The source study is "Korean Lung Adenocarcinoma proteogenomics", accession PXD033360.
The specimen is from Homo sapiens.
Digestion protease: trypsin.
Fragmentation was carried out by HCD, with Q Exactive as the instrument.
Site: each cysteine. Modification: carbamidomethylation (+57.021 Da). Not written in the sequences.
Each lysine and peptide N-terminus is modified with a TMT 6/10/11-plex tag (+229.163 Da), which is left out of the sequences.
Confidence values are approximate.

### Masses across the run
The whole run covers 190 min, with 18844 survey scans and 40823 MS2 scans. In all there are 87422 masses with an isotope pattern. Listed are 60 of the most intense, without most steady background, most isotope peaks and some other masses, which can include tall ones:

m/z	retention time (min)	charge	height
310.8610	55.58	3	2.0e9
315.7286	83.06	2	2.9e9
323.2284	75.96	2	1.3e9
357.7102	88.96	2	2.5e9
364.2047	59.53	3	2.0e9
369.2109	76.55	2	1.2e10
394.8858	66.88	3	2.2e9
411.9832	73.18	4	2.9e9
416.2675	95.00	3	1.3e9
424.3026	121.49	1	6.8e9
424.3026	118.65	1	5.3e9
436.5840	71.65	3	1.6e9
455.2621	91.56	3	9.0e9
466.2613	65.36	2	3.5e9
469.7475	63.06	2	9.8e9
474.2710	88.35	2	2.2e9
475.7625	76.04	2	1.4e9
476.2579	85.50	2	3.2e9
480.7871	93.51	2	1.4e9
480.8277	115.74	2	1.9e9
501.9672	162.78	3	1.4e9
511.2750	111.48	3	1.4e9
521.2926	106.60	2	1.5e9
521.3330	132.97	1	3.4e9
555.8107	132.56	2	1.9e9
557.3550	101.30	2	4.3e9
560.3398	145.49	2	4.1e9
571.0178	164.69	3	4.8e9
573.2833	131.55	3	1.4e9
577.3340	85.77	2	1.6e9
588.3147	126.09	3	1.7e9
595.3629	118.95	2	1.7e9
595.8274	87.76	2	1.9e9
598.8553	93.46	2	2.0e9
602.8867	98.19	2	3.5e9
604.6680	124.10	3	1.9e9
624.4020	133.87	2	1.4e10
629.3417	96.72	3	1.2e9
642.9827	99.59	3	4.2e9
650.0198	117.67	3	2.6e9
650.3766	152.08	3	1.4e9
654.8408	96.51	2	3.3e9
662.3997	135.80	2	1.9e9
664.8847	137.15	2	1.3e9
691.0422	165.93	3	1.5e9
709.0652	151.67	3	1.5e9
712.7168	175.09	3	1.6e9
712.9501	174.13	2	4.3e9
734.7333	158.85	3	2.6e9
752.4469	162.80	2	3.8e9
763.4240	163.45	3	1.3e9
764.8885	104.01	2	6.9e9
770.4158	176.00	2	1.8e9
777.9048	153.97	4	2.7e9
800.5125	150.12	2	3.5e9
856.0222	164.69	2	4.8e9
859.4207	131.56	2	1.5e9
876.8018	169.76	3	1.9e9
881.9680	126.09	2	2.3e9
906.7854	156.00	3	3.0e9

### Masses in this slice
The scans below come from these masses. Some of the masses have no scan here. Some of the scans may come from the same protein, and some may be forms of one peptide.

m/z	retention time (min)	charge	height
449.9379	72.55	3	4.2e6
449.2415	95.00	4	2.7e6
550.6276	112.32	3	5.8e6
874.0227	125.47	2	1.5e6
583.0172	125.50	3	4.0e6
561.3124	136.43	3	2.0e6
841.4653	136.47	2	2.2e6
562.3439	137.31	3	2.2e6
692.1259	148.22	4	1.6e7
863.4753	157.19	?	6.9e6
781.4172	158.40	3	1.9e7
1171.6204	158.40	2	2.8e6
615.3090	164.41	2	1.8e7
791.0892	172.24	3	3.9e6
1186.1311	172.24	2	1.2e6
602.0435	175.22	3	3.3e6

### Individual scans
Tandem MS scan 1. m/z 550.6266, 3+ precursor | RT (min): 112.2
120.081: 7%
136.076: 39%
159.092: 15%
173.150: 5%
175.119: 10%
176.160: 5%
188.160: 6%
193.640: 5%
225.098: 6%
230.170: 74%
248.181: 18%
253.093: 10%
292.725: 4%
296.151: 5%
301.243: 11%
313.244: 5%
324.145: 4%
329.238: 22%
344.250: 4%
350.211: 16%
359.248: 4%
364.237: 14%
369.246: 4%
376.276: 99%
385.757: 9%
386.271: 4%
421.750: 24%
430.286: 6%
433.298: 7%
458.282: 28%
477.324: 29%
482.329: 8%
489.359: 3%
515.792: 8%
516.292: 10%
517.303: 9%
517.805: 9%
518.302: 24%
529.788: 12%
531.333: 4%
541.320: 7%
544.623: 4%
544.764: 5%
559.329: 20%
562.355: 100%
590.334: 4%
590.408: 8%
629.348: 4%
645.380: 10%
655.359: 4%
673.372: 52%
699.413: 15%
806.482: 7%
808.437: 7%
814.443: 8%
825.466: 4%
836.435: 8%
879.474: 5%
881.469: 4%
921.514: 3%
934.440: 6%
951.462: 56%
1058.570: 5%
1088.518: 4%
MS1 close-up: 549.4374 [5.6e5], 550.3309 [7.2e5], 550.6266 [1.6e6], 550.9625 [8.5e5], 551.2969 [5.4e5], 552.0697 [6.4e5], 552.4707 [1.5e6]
Fragment annotation: y1 +K at 376.276, y2 +W at 562.355, y3 +H at 699.413, y3^2 at 350.211, y4 +D at 814.443, b1 +V at 329.238, b2 +E at 458.282, b3 +T at 559.329, b4 +N at 673.372, b5 +Y at 836.435, b6 +D at 951.462, b7 +H at 1088.518, b7^2 at 544.764, y1-NH3 at 359.248, b3-H2O at 541.320, b4-H2O at 655.359, b6-NH3 at 934.440, a1 at 301.243, a2 at 430.286, a3 at 531.333, a4 at 645.380, a5 at 808.437, parent-H2O^3 at 544.623, internal-DH-CO at 225.098, internal-DH at 253.093, internal-HW-CO at 296.151, internal-HW at 324.145, Imm-Y at 136.076, Imm-W at 159.092, cleaved tag at 230.170
Likeliest peptide: VETNYDHWK
Match probability: 0.99
Other candidates: none in contention
Protein: N-acylethanolamine-hydrolyzing acid amidase (NAAA, Q02083)

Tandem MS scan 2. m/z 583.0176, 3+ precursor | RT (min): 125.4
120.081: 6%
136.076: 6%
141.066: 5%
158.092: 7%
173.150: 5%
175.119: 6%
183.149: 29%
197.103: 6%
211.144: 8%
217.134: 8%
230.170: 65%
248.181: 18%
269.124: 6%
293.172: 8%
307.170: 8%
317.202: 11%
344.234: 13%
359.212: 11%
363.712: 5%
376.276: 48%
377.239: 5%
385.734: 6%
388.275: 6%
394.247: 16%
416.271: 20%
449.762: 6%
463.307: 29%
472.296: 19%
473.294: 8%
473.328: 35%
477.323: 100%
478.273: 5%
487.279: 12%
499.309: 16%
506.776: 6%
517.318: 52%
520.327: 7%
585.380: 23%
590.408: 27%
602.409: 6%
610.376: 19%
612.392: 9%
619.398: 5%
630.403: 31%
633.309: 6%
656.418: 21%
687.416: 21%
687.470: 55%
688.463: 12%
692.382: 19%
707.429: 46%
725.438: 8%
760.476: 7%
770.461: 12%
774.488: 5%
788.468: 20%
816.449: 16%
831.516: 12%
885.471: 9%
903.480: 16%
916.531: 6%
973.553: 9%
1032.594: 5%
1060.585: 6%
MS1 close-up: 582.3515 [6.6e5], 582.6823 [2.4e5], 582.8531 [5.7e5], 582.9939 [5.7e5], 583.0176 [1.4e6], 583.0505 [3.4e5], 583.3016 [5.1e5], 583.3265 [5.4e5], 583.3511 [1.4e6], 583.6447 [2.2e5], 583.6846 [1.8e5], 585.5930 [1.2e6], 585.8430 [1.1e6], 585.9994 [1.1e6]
Fragment annotation: y1 +K at 376.276, y2 +T at 477.323, y3 +I at 590.408, y4^2 +P at 344.234, y5 +S at 774.488, y6 +G at 831.516, b1 +S at 317.202, b2 +V at 416.271, b3 +T at 517.318, b4 +L at 630.403, b6 +GT at 788.468, b7 +Q at 916.531, b8 +G at 973.553, b9 +S at 1060.585, b3-H2O at 499.309, b4-H2O at 612.392, b6-H2O at 770.461, a2 at 388.275, a4 at 602.409, a6 at 760.476, a9 at 1032.594, internal-PI-CO at 183.149, internal-PI at 211.144, cleaved tag at 230.170
Likeliest peptide: SVTLGTQGSPITK
Match probability: 0.99
Other candidates: none in contention
Protein: Rho guanine nucleotide exchange factor 17 (ARHGEF17, Q96PE2)
Probable co-eluting peptide: ELLACSHPFSK (3+, m/z 582.99): y2 at 463.307, b2 at 472.296, b3 at 585.380, y3 at 610.376, b4 at 656.418, y4 at 707.429, b5 at 816.449, b6 at 903.480

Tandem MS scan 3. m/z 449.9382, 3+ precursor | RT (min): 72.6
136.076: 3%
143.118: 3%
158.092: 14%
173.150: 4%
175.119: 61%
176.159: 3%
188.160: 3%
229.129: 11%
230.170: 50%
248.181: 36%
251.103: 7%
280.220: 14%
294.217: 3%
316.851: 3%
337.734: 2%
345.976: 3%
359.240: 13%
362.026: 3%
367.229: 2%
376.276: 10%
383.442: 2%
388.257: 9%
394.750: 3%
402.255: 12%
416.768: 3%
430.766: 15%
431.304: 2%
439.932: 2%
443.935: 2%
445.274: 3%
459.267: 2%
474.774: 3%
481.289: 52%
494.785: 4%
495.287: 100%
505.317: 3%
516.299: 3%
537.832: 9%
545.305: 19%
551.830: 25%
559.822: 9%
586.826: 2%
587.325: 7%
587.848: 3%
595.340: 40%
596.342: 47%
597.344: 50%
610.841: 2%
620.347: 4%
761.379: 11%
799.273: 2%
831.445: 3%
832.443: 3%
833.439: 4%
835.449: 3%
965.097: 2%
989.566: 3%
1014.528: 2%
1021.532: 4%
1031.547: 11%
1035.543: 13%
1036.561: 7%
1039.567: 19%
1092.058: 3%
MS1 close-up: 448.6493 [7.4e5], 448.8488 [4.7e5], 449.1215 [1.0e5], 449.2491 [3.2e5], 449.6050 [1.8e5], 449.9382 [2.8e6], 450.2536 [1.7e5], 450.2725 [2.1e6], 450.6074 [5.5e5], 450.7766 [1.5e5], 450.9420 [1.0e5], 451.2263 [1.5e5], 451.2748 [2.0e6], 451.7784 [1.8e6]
Fragment annotation: y1 +R at 175.119, y3 +IA at 359.240, y5 +GE at 545.305, y7 +SE at 761.379, b1^2 +K at 294.217, b2^2 +S at 337.734, b3^2 +E at 402.255, b4^2 +G at 430.766, b5 +E at 989.566, b5^2 at 495.287, b6^2 +I at 551.830, y1-NH3 at 158.092, y2-NH3 at 229.129, parent-H2O^3 at 443.935, cleaved tag at 230.170
Likeliest peptide: KSEGEIAR
Match probability: 0.99
Other candidates: none in contention
Protein: Rab GDP dissociation inhibitor beta (GDI2, P50395)

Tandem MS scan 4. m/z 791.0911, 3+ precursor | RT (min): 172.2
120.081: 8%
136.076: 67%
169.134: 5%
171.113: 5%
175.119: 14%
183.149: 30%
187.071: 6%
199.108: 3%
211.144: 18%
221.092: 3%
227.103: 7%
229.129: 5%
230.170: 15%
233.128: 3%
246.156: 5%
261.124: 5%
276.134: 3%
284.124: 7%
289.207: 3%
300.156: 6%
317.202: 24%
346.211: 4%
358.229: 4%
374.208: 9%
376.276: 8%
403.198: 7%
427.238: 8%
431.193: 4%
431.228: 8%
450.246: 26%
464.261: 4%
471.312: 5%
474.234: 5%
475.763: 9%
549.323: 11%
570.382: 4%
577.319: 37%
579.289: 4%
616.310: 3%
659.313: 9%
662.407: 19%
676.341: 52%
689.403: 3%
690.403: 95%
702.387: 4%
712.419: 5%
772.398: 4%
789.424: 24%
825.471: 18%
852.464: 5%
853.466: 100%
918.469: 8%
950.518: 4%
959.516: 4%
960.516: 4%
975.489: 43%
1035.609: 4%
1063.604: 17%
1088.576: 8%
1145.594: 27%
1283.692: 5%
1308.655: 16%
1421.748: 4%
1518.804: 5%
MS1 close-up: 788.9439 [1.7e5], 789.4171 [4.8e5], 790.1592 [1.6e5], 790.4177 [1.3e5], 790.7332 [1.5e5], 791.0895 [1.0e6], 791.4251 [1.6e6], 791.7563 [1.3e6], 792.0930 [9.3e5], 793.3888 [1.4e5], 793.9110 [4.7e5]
Fragment annotation: y1 +R at 175.119, y2 +A at 246.156, y4 +GF at 450.246, y5 +Q[+0.9840] at 579.289, y6 +P at 676.341, y7 +L at 789.424, y8 +E at 918.469, y9 +G at 975.489, y10 +L at 1088.576, y11 +G at 1145.594, y12 +Y at 1308.655, y13 +L at 1421.748, y14 +P at 1518.804, b1 +S at 317.202, b3 +PY at 577.319, b4 +L at 690.403, b5 +Y at 853.466, b6 +P at 950.518, b7 +L at 1063.604, b9 +YG at 1283.692, y2-NH3 at 229.129, y6-NH3 at 659.313, y7-NH3 at 772.398, a1 at 289.207, a3 at 549.323, a4 at 662.407, a5 at 825.471, a7 at 1035.609, internal-GL at 171.113, internal-PL-CO at 183.149, internal-GE at 187.071, internal-PQ[+0.9840]-CO at 199.108, internal-PL at 211.144, internal-YG at 221.092, internal-PQ[+0.9840] at 227.103, internal-PY-CO at 233.128, internal-PY at 261.124, internal-GFA at 276.134, internal-PQ[+0.9840]G at 284.124, internal-LGE at 300.156, internal-PYL at 374.208, internal-PQ[+0.9840]GF at 431.193, internal-PLYG at 431.228, Imm-F at 120.081, Imm-Y at 136.076, cleaved tag at 230.170
Likeliest peptide: SPYLYPLYGLGELPQ[+0.9840]GFAR
Match probability: 0.99
Other candidates: none in contention
Protein: Rab GDP dissociation inhibitor beta (GDI2, P50395) (or a close relative)

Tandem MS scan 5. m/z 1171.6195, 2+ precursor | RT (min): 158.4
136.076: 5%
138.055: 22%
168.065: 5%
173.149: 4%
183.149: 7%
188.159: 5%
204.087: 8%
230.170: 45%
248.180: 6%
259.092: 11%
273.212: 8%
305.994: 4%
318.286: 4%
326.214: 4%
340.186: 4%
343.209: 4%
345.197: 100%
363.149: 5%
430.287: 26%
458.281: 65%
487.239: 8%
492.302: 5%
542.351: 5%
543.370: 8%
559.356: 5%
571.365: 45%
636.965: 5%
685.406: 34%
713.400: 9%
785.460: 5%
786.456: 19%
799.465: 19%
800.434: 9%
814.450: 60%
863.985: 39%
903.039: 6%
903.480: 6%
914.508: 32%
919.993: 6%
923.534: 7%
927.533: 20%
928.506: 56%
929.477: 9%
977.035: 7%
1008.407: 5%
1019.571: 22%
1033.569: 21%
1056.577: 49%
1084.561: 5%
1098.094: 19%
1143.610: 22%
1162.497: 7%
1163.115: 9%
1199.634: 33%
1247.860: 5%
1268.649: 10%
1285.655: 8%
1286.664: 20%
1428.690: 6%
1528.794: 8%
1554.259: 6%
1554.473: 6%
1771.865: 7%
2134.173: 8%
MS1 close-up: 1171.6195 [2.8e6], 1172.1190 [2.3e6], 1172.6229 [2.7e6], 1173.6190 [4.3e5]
Fragment annotation: y4 at 487.239, y8 at 1199.634, y9 +S at 1286.664, y11 +LE at 1528.794, y13 +NE at 1771.865, b1 +D at 345.197, b2 +L at 458.281, b3 +L at 571.365, b4 +N at 685.406, b5 +E at 814.450, b6 +L at 927.533, b7 +E at 1056.577, b8 +S at 1143.610, b10^2 +PK at 799.465, b11^2 +E at 863.985, b12^2 +E at 928.506, b13^2 +P at 977.035, b14^2 +I at 1033.569, b15^2 +E at 1098.094, y2-H2O at 259.092, y9-H2O at 1268.649, b12-NH3^2 at 919.993, a2 at 430.287, a3 at 543.370, a5 at 786.456, parent-NH3^2 at 1163.115, internal-EPI at 340.186, internal-SPK at 542.351, internal-PKEE at 713.400, internal-PKEEPI at 923.534, cleaved tag at 230.170
Likeliest peptide: DLLNELESPKEEPIEE
Match probability: 0.99
Other candidates: none in contention
Protein: WD repeat-containing protein 11 (WDR11, Q9BZH6)

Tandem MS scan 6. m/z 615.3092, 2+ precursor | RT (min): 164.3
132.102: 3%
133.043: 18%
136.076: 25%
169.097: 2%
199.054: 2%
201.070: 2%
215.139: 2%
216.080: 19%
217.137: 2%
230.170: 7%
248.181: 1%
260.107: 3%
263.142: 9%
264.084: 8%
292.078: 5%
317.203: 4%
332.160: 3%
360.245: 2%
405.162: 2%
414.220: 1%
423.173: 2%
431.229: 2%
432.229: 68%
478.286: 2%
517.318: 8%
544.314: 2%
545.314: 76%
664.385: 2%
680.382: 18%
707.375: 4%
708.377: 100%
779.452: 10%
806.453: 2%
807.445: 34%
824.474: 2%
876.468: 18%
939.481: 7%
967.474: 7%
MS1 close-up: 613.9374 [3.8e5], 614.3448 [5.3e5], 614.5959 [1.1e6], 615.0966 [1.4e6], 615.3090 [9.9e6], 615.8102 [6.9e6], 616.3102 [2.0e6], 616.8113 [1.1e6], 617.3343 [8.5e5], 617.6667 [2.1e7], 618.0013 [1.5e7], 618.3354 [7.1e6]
Fragment annotation: y1 +I at 132.102, y2 +M at 263.142, y3 +C at 423.173, b1 +S at 317.203, b2 +D at 432.229, b3 +I at 545.314, b4 +Y at 708.377, b5 +V at 807.445, b6 +C at 967.474, y3-H2O at 405.162, b2-H2O at 414.220, a3 at 517.318, a4 at 680.382, a5 at 779.452, a6 at 939.481, internal-VC at 260.107, internal-CM-CO at 264.084, internal-CM at 292.078, Imm-C(cam) at 133.043, Imm-Y at 136.076, cleaved tag at 230.170
Likeliest peptide: SDIYVCMI
Match probability: 0.99
Other candidates: none in contention
Protein: Rab GDP dissociation inhibitor beta (GDI2, P50395) (or a close relative)

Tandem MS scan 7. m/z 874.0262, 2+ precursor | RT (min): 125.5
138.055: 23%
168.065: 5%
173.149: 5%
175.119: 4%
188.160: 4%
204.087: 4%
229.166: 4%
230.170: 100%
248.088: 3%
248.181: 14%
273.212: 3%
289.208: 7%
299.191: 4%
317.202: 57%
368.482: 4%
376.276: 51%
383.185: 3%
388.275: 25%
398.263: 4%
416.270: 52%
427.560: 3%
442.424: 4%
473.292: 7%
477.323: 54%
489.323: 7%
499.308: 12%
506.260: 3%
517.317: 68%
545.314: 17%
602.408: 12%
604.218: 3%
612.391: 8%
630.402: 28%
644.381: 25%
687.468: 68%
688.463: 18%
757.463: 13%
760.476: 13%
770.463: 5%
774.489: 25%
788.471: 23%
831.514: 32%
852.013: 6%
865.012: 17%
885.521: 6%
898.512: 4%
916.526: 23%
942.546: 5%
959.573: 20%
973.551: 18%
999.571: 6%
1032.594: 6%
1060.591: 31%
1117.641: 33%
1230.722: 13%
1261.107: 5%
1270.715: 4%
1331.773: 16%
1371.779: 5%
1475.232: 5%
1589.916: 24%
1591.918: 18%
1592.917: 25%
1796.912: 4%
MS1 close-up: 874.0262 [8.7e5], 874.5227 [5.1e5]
Same neutral mass as scan 2, in a different charge state and at about the same time. Recurring here: that scan's b6, b7, b8, b9, y1, y2, y5 and y6.
Fragment annotation: y1 +K at 376.276, y2 +T at 477.323, y5 +SPI at 774.489, y6 +G at 831.514, y7 +Q at 959.573, y9 +GT at 1117.641, y10 +L at 1230.722, y11 +T at 1331.773, b1 +S at 317.202, b2 +V at 416.270, b3 +T at 517.317, b4 +L at 630.402, b6 +GT at 788.471, b7 +Q at 916.526, b8 +G at 973.551, b9 +S at 1060.591, b11 +PI at 1270.715, b12 +T at 1371.779, y5-NH3 at 757.463, y7-NH3 at 942.546, b2-H2O at 398.263, b3-H2O at 499.308, b4-H2O at 612.391, b6-H2O at 770.463, b7-H2O at 898.512, a1 at 289.208, a2 at 388.275, a3 at 489.323, a4 at 602.408, a6 at 760.476, a9 at 1032.594, parent-H2O^2 at 865.012, cleaved tag at 230.170
Likeliest peptide: SVTLGTQGSPITK
Match probability: 0.90
Other candidates: none in contention
Protein: Rho guanine nucleotide exchange factor 17 (ARHGEF17, Q96PE2)

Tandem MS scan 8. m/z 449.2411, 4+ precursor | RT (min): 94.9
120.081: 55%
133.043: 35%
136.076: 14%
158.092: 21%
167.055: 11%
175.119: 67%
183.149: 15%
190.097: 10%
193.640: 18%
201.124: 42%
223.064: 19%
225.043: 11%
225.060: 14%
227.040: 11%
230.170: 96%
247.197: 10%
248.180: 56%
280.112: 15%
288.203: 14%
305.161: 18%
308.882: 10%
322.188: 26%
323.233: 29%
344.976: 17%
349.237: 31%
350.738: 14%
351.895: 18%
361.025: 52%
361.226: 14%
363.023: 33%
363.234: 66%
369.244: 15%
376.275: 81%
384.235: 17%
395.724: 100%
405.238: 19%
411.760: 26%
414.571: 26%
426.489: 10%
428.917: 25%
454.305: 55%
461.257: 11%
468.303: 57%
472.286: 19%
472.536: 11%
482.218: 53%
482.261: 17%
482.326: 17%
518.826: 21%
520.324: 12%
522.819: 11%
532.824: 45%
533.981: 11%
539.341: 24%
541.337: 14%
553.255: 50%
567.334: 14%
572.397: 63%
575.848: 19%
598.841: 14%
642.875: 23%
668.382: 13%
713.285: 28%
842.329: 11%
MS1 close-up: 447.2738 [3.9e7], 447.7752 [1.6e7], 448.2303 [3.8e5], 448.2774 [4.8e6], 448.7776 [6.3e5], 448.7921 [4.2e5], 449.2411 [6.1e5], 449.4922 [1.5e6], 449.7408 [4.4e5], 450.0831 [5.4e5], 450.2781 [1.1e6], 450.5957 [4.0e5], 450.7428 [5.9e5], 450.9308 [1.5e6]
Fragment annotation: y1 +R at 175.119, y2 +F at 322.188, y3 +C at 482.218, y4 +A at 553.255, y5 +C at 713.285, y6 +E at 842.329, b1^2 +R at 193.640, b7^2 at 541.337, b7^3 at 361.226, b8^3 +C at 414.571, y1-NH3 at 158.092, y2-NH3 at 305.161, b2-NH3 at 482.326, b4-NH3^2 at 363.234, b5-NH3^2 at 411.760, b6-NH3^2 at 468.303, b7-NH3^2 at 532.824, Imm-F at 120.081, Imm-C(cam) at 133.043, cleaved tag at 230.170
Likeliest peptide: RLSRPLECACFR
Match probability: 0.99
Other candidates: none in contention
Protein: Ras-related GTP-binding protein A (RRAGA, Q7L523)

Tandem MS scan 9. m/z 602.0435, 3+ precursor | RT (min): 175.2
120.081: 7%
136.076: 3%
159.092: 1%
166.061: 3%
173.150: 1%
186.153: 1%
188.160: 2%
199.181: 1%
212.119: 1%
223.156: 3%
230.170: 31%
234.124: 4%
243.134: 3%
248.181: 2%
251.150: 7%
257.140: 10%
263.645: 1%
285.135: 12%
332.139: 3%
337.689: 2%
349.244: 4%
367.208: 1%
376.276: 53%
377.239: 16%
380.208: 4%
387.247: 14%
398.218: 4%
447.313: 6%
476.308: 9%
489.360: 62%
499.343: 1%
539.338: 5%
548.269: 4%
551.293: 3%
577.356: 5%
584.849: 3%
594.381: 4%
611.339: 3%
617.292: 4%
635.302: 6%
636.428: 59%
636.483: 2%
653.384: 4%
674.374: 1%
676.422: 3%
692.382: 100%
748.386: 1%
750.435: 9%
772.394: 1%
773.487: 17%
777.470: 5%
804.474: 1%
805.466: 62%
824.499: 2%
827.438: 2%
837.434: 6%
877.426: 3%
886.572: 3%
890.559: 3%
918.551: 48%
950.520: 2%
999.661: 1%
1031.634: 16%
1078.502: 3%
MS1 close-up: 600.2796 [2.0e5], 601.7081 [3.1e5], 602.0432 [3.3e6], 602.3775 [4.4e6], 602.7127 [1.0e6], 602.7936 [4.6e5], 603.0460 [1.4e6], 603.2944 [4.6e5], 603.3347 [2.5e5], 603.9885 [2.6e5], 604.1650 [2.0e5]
Fragment annotation: y1 +K at 376.276, y2 +I at 489.360, y3 +F at 636.428, y4 +H at 773.487, y4^2 at 387.247, y5 +L at 886.572, y6 +L at 999.661, b1 +F at 377.239, b2 +V at 476.308, b3 +T at 577.356, b4 +D at 692.382, b5 +L at 805.466, b6 +L at 918.551, b7 +L at 1031.634, b8^2 +H at 584.849, b4-H2O at 674.374, a1 at 349.244, a5 at 777.470, a6 at 890.559, internal-LH-CO at 223.156, internal-LH at 251.150, internal-HF-CO at 257.140, internal-HF at 285.135, internal-LHF at 398.218, Imm-F at 120.081, cleaved tag at 230.170
Likeliest peptide: FVTDLLLHFIK
Match probability: 0.99
Other candidates: none in contention
Protein: PH-interacting protein (PHIP, Q8WWQ0)

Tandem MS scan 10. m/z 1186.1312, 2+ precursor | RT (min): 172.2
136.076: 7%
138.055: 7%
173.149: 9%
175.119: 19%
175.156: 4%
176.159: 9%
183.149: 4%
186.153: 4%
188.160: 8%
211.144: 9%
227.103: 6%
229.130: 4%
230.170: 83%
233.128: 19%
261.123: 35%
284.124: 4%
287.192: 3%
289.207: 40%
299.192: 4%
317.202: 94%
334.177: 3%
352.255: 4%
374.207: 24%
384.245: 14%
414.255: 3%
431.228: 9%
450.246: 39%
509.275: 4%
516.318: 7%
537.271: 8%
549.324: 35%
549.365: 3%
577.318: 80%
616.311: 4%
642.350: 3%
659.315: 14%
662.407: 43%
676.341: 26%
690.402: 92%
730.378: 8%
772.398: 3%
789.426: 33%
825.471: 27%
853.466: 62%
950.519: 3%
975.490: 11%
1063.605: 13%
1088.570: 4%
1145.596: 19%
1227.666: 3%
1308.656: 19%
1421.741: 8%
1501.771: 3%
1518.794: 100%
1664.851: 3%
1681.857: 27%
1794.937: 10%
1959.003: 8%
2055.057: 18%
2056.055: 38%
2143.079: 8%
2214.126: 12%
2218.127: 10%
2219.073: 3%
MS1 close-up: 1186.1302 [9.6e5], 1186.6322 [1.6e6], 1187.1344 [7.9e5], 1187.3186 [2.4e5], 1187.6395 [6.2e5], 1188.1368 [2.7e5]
The same neutral mass as scan 4, at another charge and at about the same time. Recurring here: that scan's y6, y7, y9, y10, y11, y12, y13 and y14.
Fragment annotation: y1 +R at 175.119, y4 +GFA at 450.246, y6 +PQ[+0.9840] at 676.341, y7 +L at 789.426, y9 +GE at 975.490, y10 +L at 1088.570, y11 +G at 1145.596, y12 +Y at 1308.656, y13 +L at 1421.741, y14 +P at 1518.794, y15 +Y at 1681.857, y16 +L at 1794.937, y18 +PY at 2055.057, b1 +S at 317.202, b2 +P at 414.255, b3 +Y at 577.318, b4 +L at 690.402, b5 +Y at 853.466, b6 +P at 950.519, b7 +L at 1063.605, y2-NH3 at 229.130, y6-NH3 at 659.315, y7-NH3 at 772.398, y14-NH3 at 1501.771, a1 at 289.207, a3 at 549.324, a4 at 662.407, a5 at 825.471, internal-PL-CO at 183.149, internal-PL at 211.144, internal-PQ[+0.9840] at 227.103, internal-PY-CO at 233.128, internal-PY at 261.123, internal-PQ[+0.9840]G at 284.124, internal-LYG at 334.177, internal-PYL at 374.207, internal-PLYG at 431.228, internal-PYLY at 537.271, Imm-Y at 136.076, cleaved tag at 230.170, y18 isotope at 2056.055
Likeliest peptide: SPYLYPLYGLGELPQ[+0.9840]GFAR
Match probability: 0.98
Other candidates: none in contention
Protein: Rab GDP dissociation inhibitor beta (GDI2, P50395) (or a close relative)

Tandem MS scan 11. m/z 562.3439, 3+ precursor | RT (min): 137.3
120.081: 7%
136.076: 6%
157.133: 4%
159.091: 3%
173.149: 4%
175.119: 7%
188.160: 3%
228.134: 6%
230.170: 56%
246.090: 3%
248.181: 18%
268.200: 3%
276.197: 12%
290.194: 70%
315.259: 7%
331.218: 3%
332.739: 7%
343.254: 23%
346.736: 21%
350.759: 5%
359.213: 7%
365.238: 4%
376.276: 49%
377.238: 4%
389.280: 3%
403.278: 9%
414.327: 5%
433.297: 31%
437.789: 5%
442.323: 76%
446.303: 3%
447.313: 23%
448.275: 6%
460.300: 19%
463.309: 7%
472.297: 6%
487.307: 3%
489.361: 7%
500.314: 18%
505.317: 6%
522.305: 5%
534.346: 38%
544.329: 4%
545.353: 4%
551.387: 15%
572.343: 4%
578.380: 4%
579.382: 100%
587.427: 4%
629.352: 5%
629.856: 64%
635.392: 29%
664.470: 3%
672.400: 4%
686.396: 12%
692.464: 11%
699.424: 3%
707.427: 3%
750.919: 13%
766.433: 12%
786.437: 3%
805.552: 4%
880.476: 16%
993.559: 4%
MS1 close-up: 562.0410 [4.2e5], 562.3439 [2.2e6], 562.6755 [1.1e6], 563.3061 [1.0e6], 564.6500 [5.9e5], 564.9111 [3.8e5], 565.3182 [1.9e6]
Fragment annotation: y1 +K at 376.276, y2 +A at 447.313, y3 +S at 534.346, y4 +T at 635.392, y5 +M at 766.433, y6 +N at 880.476, y7 +L at 993.559, b1 +I at 343.254, b2 +V at 442.323, b3 +H at 579.382, b3^2 at 290.194, b4 +I at 692.464, b4^2 at 346.736, b5 +L at 805.552, b5^2 at 403.278, b6^2 +N at 460.300, a1 at 315.259, a2 at 414.327, a3 at 551.387, a4 at 664.470, internal-LN at 228.134, internal-NM at 246.090, cleaved tag at 230.170
Likeliest peptide: IVHILNMTSAK
Match probability: 0.99
Other candidates: none in contention
Protein: Inhibitor of nuclear factor kappa-B kinase subunit alpha (CHUK, O15111)

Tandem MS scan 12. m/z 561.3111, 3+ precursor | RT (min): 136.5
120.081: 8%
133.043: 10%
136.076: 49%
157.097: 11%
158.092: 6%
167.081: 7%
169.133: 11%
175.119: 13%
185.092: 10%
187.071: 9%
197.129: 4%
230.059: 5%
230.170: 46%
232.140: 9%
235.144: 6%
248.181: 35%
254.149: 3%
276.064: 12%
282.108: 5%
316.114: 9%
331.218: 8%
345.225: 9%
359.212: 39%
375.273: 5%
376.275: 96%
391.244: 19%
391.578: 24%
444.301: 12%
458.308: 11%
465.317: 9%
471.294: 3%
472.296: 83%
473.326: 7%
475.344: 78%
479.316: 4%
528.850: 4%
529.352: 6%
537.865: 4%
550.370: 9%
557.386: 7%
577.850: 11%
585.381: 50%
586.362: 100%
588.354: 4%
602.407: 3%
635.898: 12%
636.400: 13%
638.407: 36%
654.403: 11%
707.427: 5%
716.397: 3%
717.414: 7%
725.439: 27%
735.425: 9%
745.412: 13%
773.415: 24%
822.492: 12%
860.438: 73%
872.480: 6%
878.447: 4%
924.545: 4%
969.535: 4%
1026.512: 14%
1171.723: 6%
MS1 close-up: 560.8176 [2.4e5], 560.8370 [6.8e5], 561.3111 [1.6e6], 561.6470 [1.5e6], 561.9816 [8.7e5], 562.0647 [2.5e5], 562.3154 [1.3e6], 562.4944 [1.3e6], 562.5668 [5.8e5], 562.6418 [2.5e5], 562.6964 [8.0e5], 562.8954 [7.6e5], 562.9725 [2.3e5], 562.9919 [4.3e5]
Fragment annotation: y1 +K at 376.275, y2 +V at 475.344, y3 +Y at 638.407, y4 +S at 725.439, y5 +P at 822.492, b1 +Q[+0.9840] at 359.212, b2 +L at 472.296, b3 +I at 585.381, b4 +C at 745.412, b5 +D at 860.438, y4-H2O at 707.427, b7-H2O at 1026.512, a1 at 331.218, a2 at 444.301, a3 at 557.386, a4 at 717.414, internal-PS-CO at 157.097, internal-PS-H2O at 167.081, internal-PS at 185.092, internal-CD at 276.064, Imm-C(cam) at 133.043, Imm-Y at 136.076, cleaved tag at 230.170
Likeliest peptide: Q[+0.9840]LICDPSYVK
Match probability: 0.99
Other candidates: none in contention
Protein: Rab GDP dissociation inhibitor beta (GDI2, P50395)

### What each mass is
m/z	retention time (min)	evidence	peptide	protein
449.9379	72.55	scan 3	KSEGEIAR	GDI2
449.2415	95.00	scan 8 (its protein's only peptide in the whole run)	RLSRPLECACFR	RRAGA (rests on one peptide)
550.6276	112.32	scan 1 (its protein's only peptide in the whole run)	VETNYDHWK	NAAA (rests on one peptide)
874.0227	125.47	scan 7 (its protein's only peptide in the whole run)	SVTLGTQGSPITK	ARHGEF17 (rests on one peptide)
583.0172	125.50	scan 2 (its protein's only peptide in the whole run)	SVTLGTQGSPITK	ARHGEF17 (rests on one peptide)
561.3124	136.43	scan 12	Q[+0.9840]LICDPSYVK	GDI2
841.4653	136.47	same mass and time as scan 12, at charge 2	Q[+0.9840]LICDPSYVK	GDI2
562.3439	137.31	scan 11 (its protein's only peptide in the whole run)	IVHILNMTSAK	CHUK (rests on one peptide)
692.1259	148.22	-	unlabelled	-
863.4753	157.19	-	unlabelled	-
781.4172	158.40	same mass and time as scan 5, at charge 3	DLLNELESPKEEPIEE	WDR11
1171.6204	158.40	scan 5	DLLNELESPKEEPIEE	WDR11
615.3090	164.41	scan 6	SDIYVCMI	GDI2 (or a close relative)
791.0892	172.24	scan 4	SPYLYPLYGLGELPQ[+0.9840]GFAR	GDI2 (or a close relative)
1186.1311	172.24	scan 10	SPYLYPLYGLGELPQ[+0.9840]GFAR	GDI2 (or a close relative)
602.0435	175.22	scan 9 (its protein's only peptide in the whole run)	FVTDLLLHFIK	PHIP (rests on one peptide)

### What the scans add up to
- Scans 3, 4, 6, 10 and 12: 4 peptides of Rab GDP dissociation inhibitor beta (GDI2, P50395). These scans cover residues 222-240, 269-276, 279-288 and 330-337 of its 445 residues. 2 of the peptides could also come from a close relative.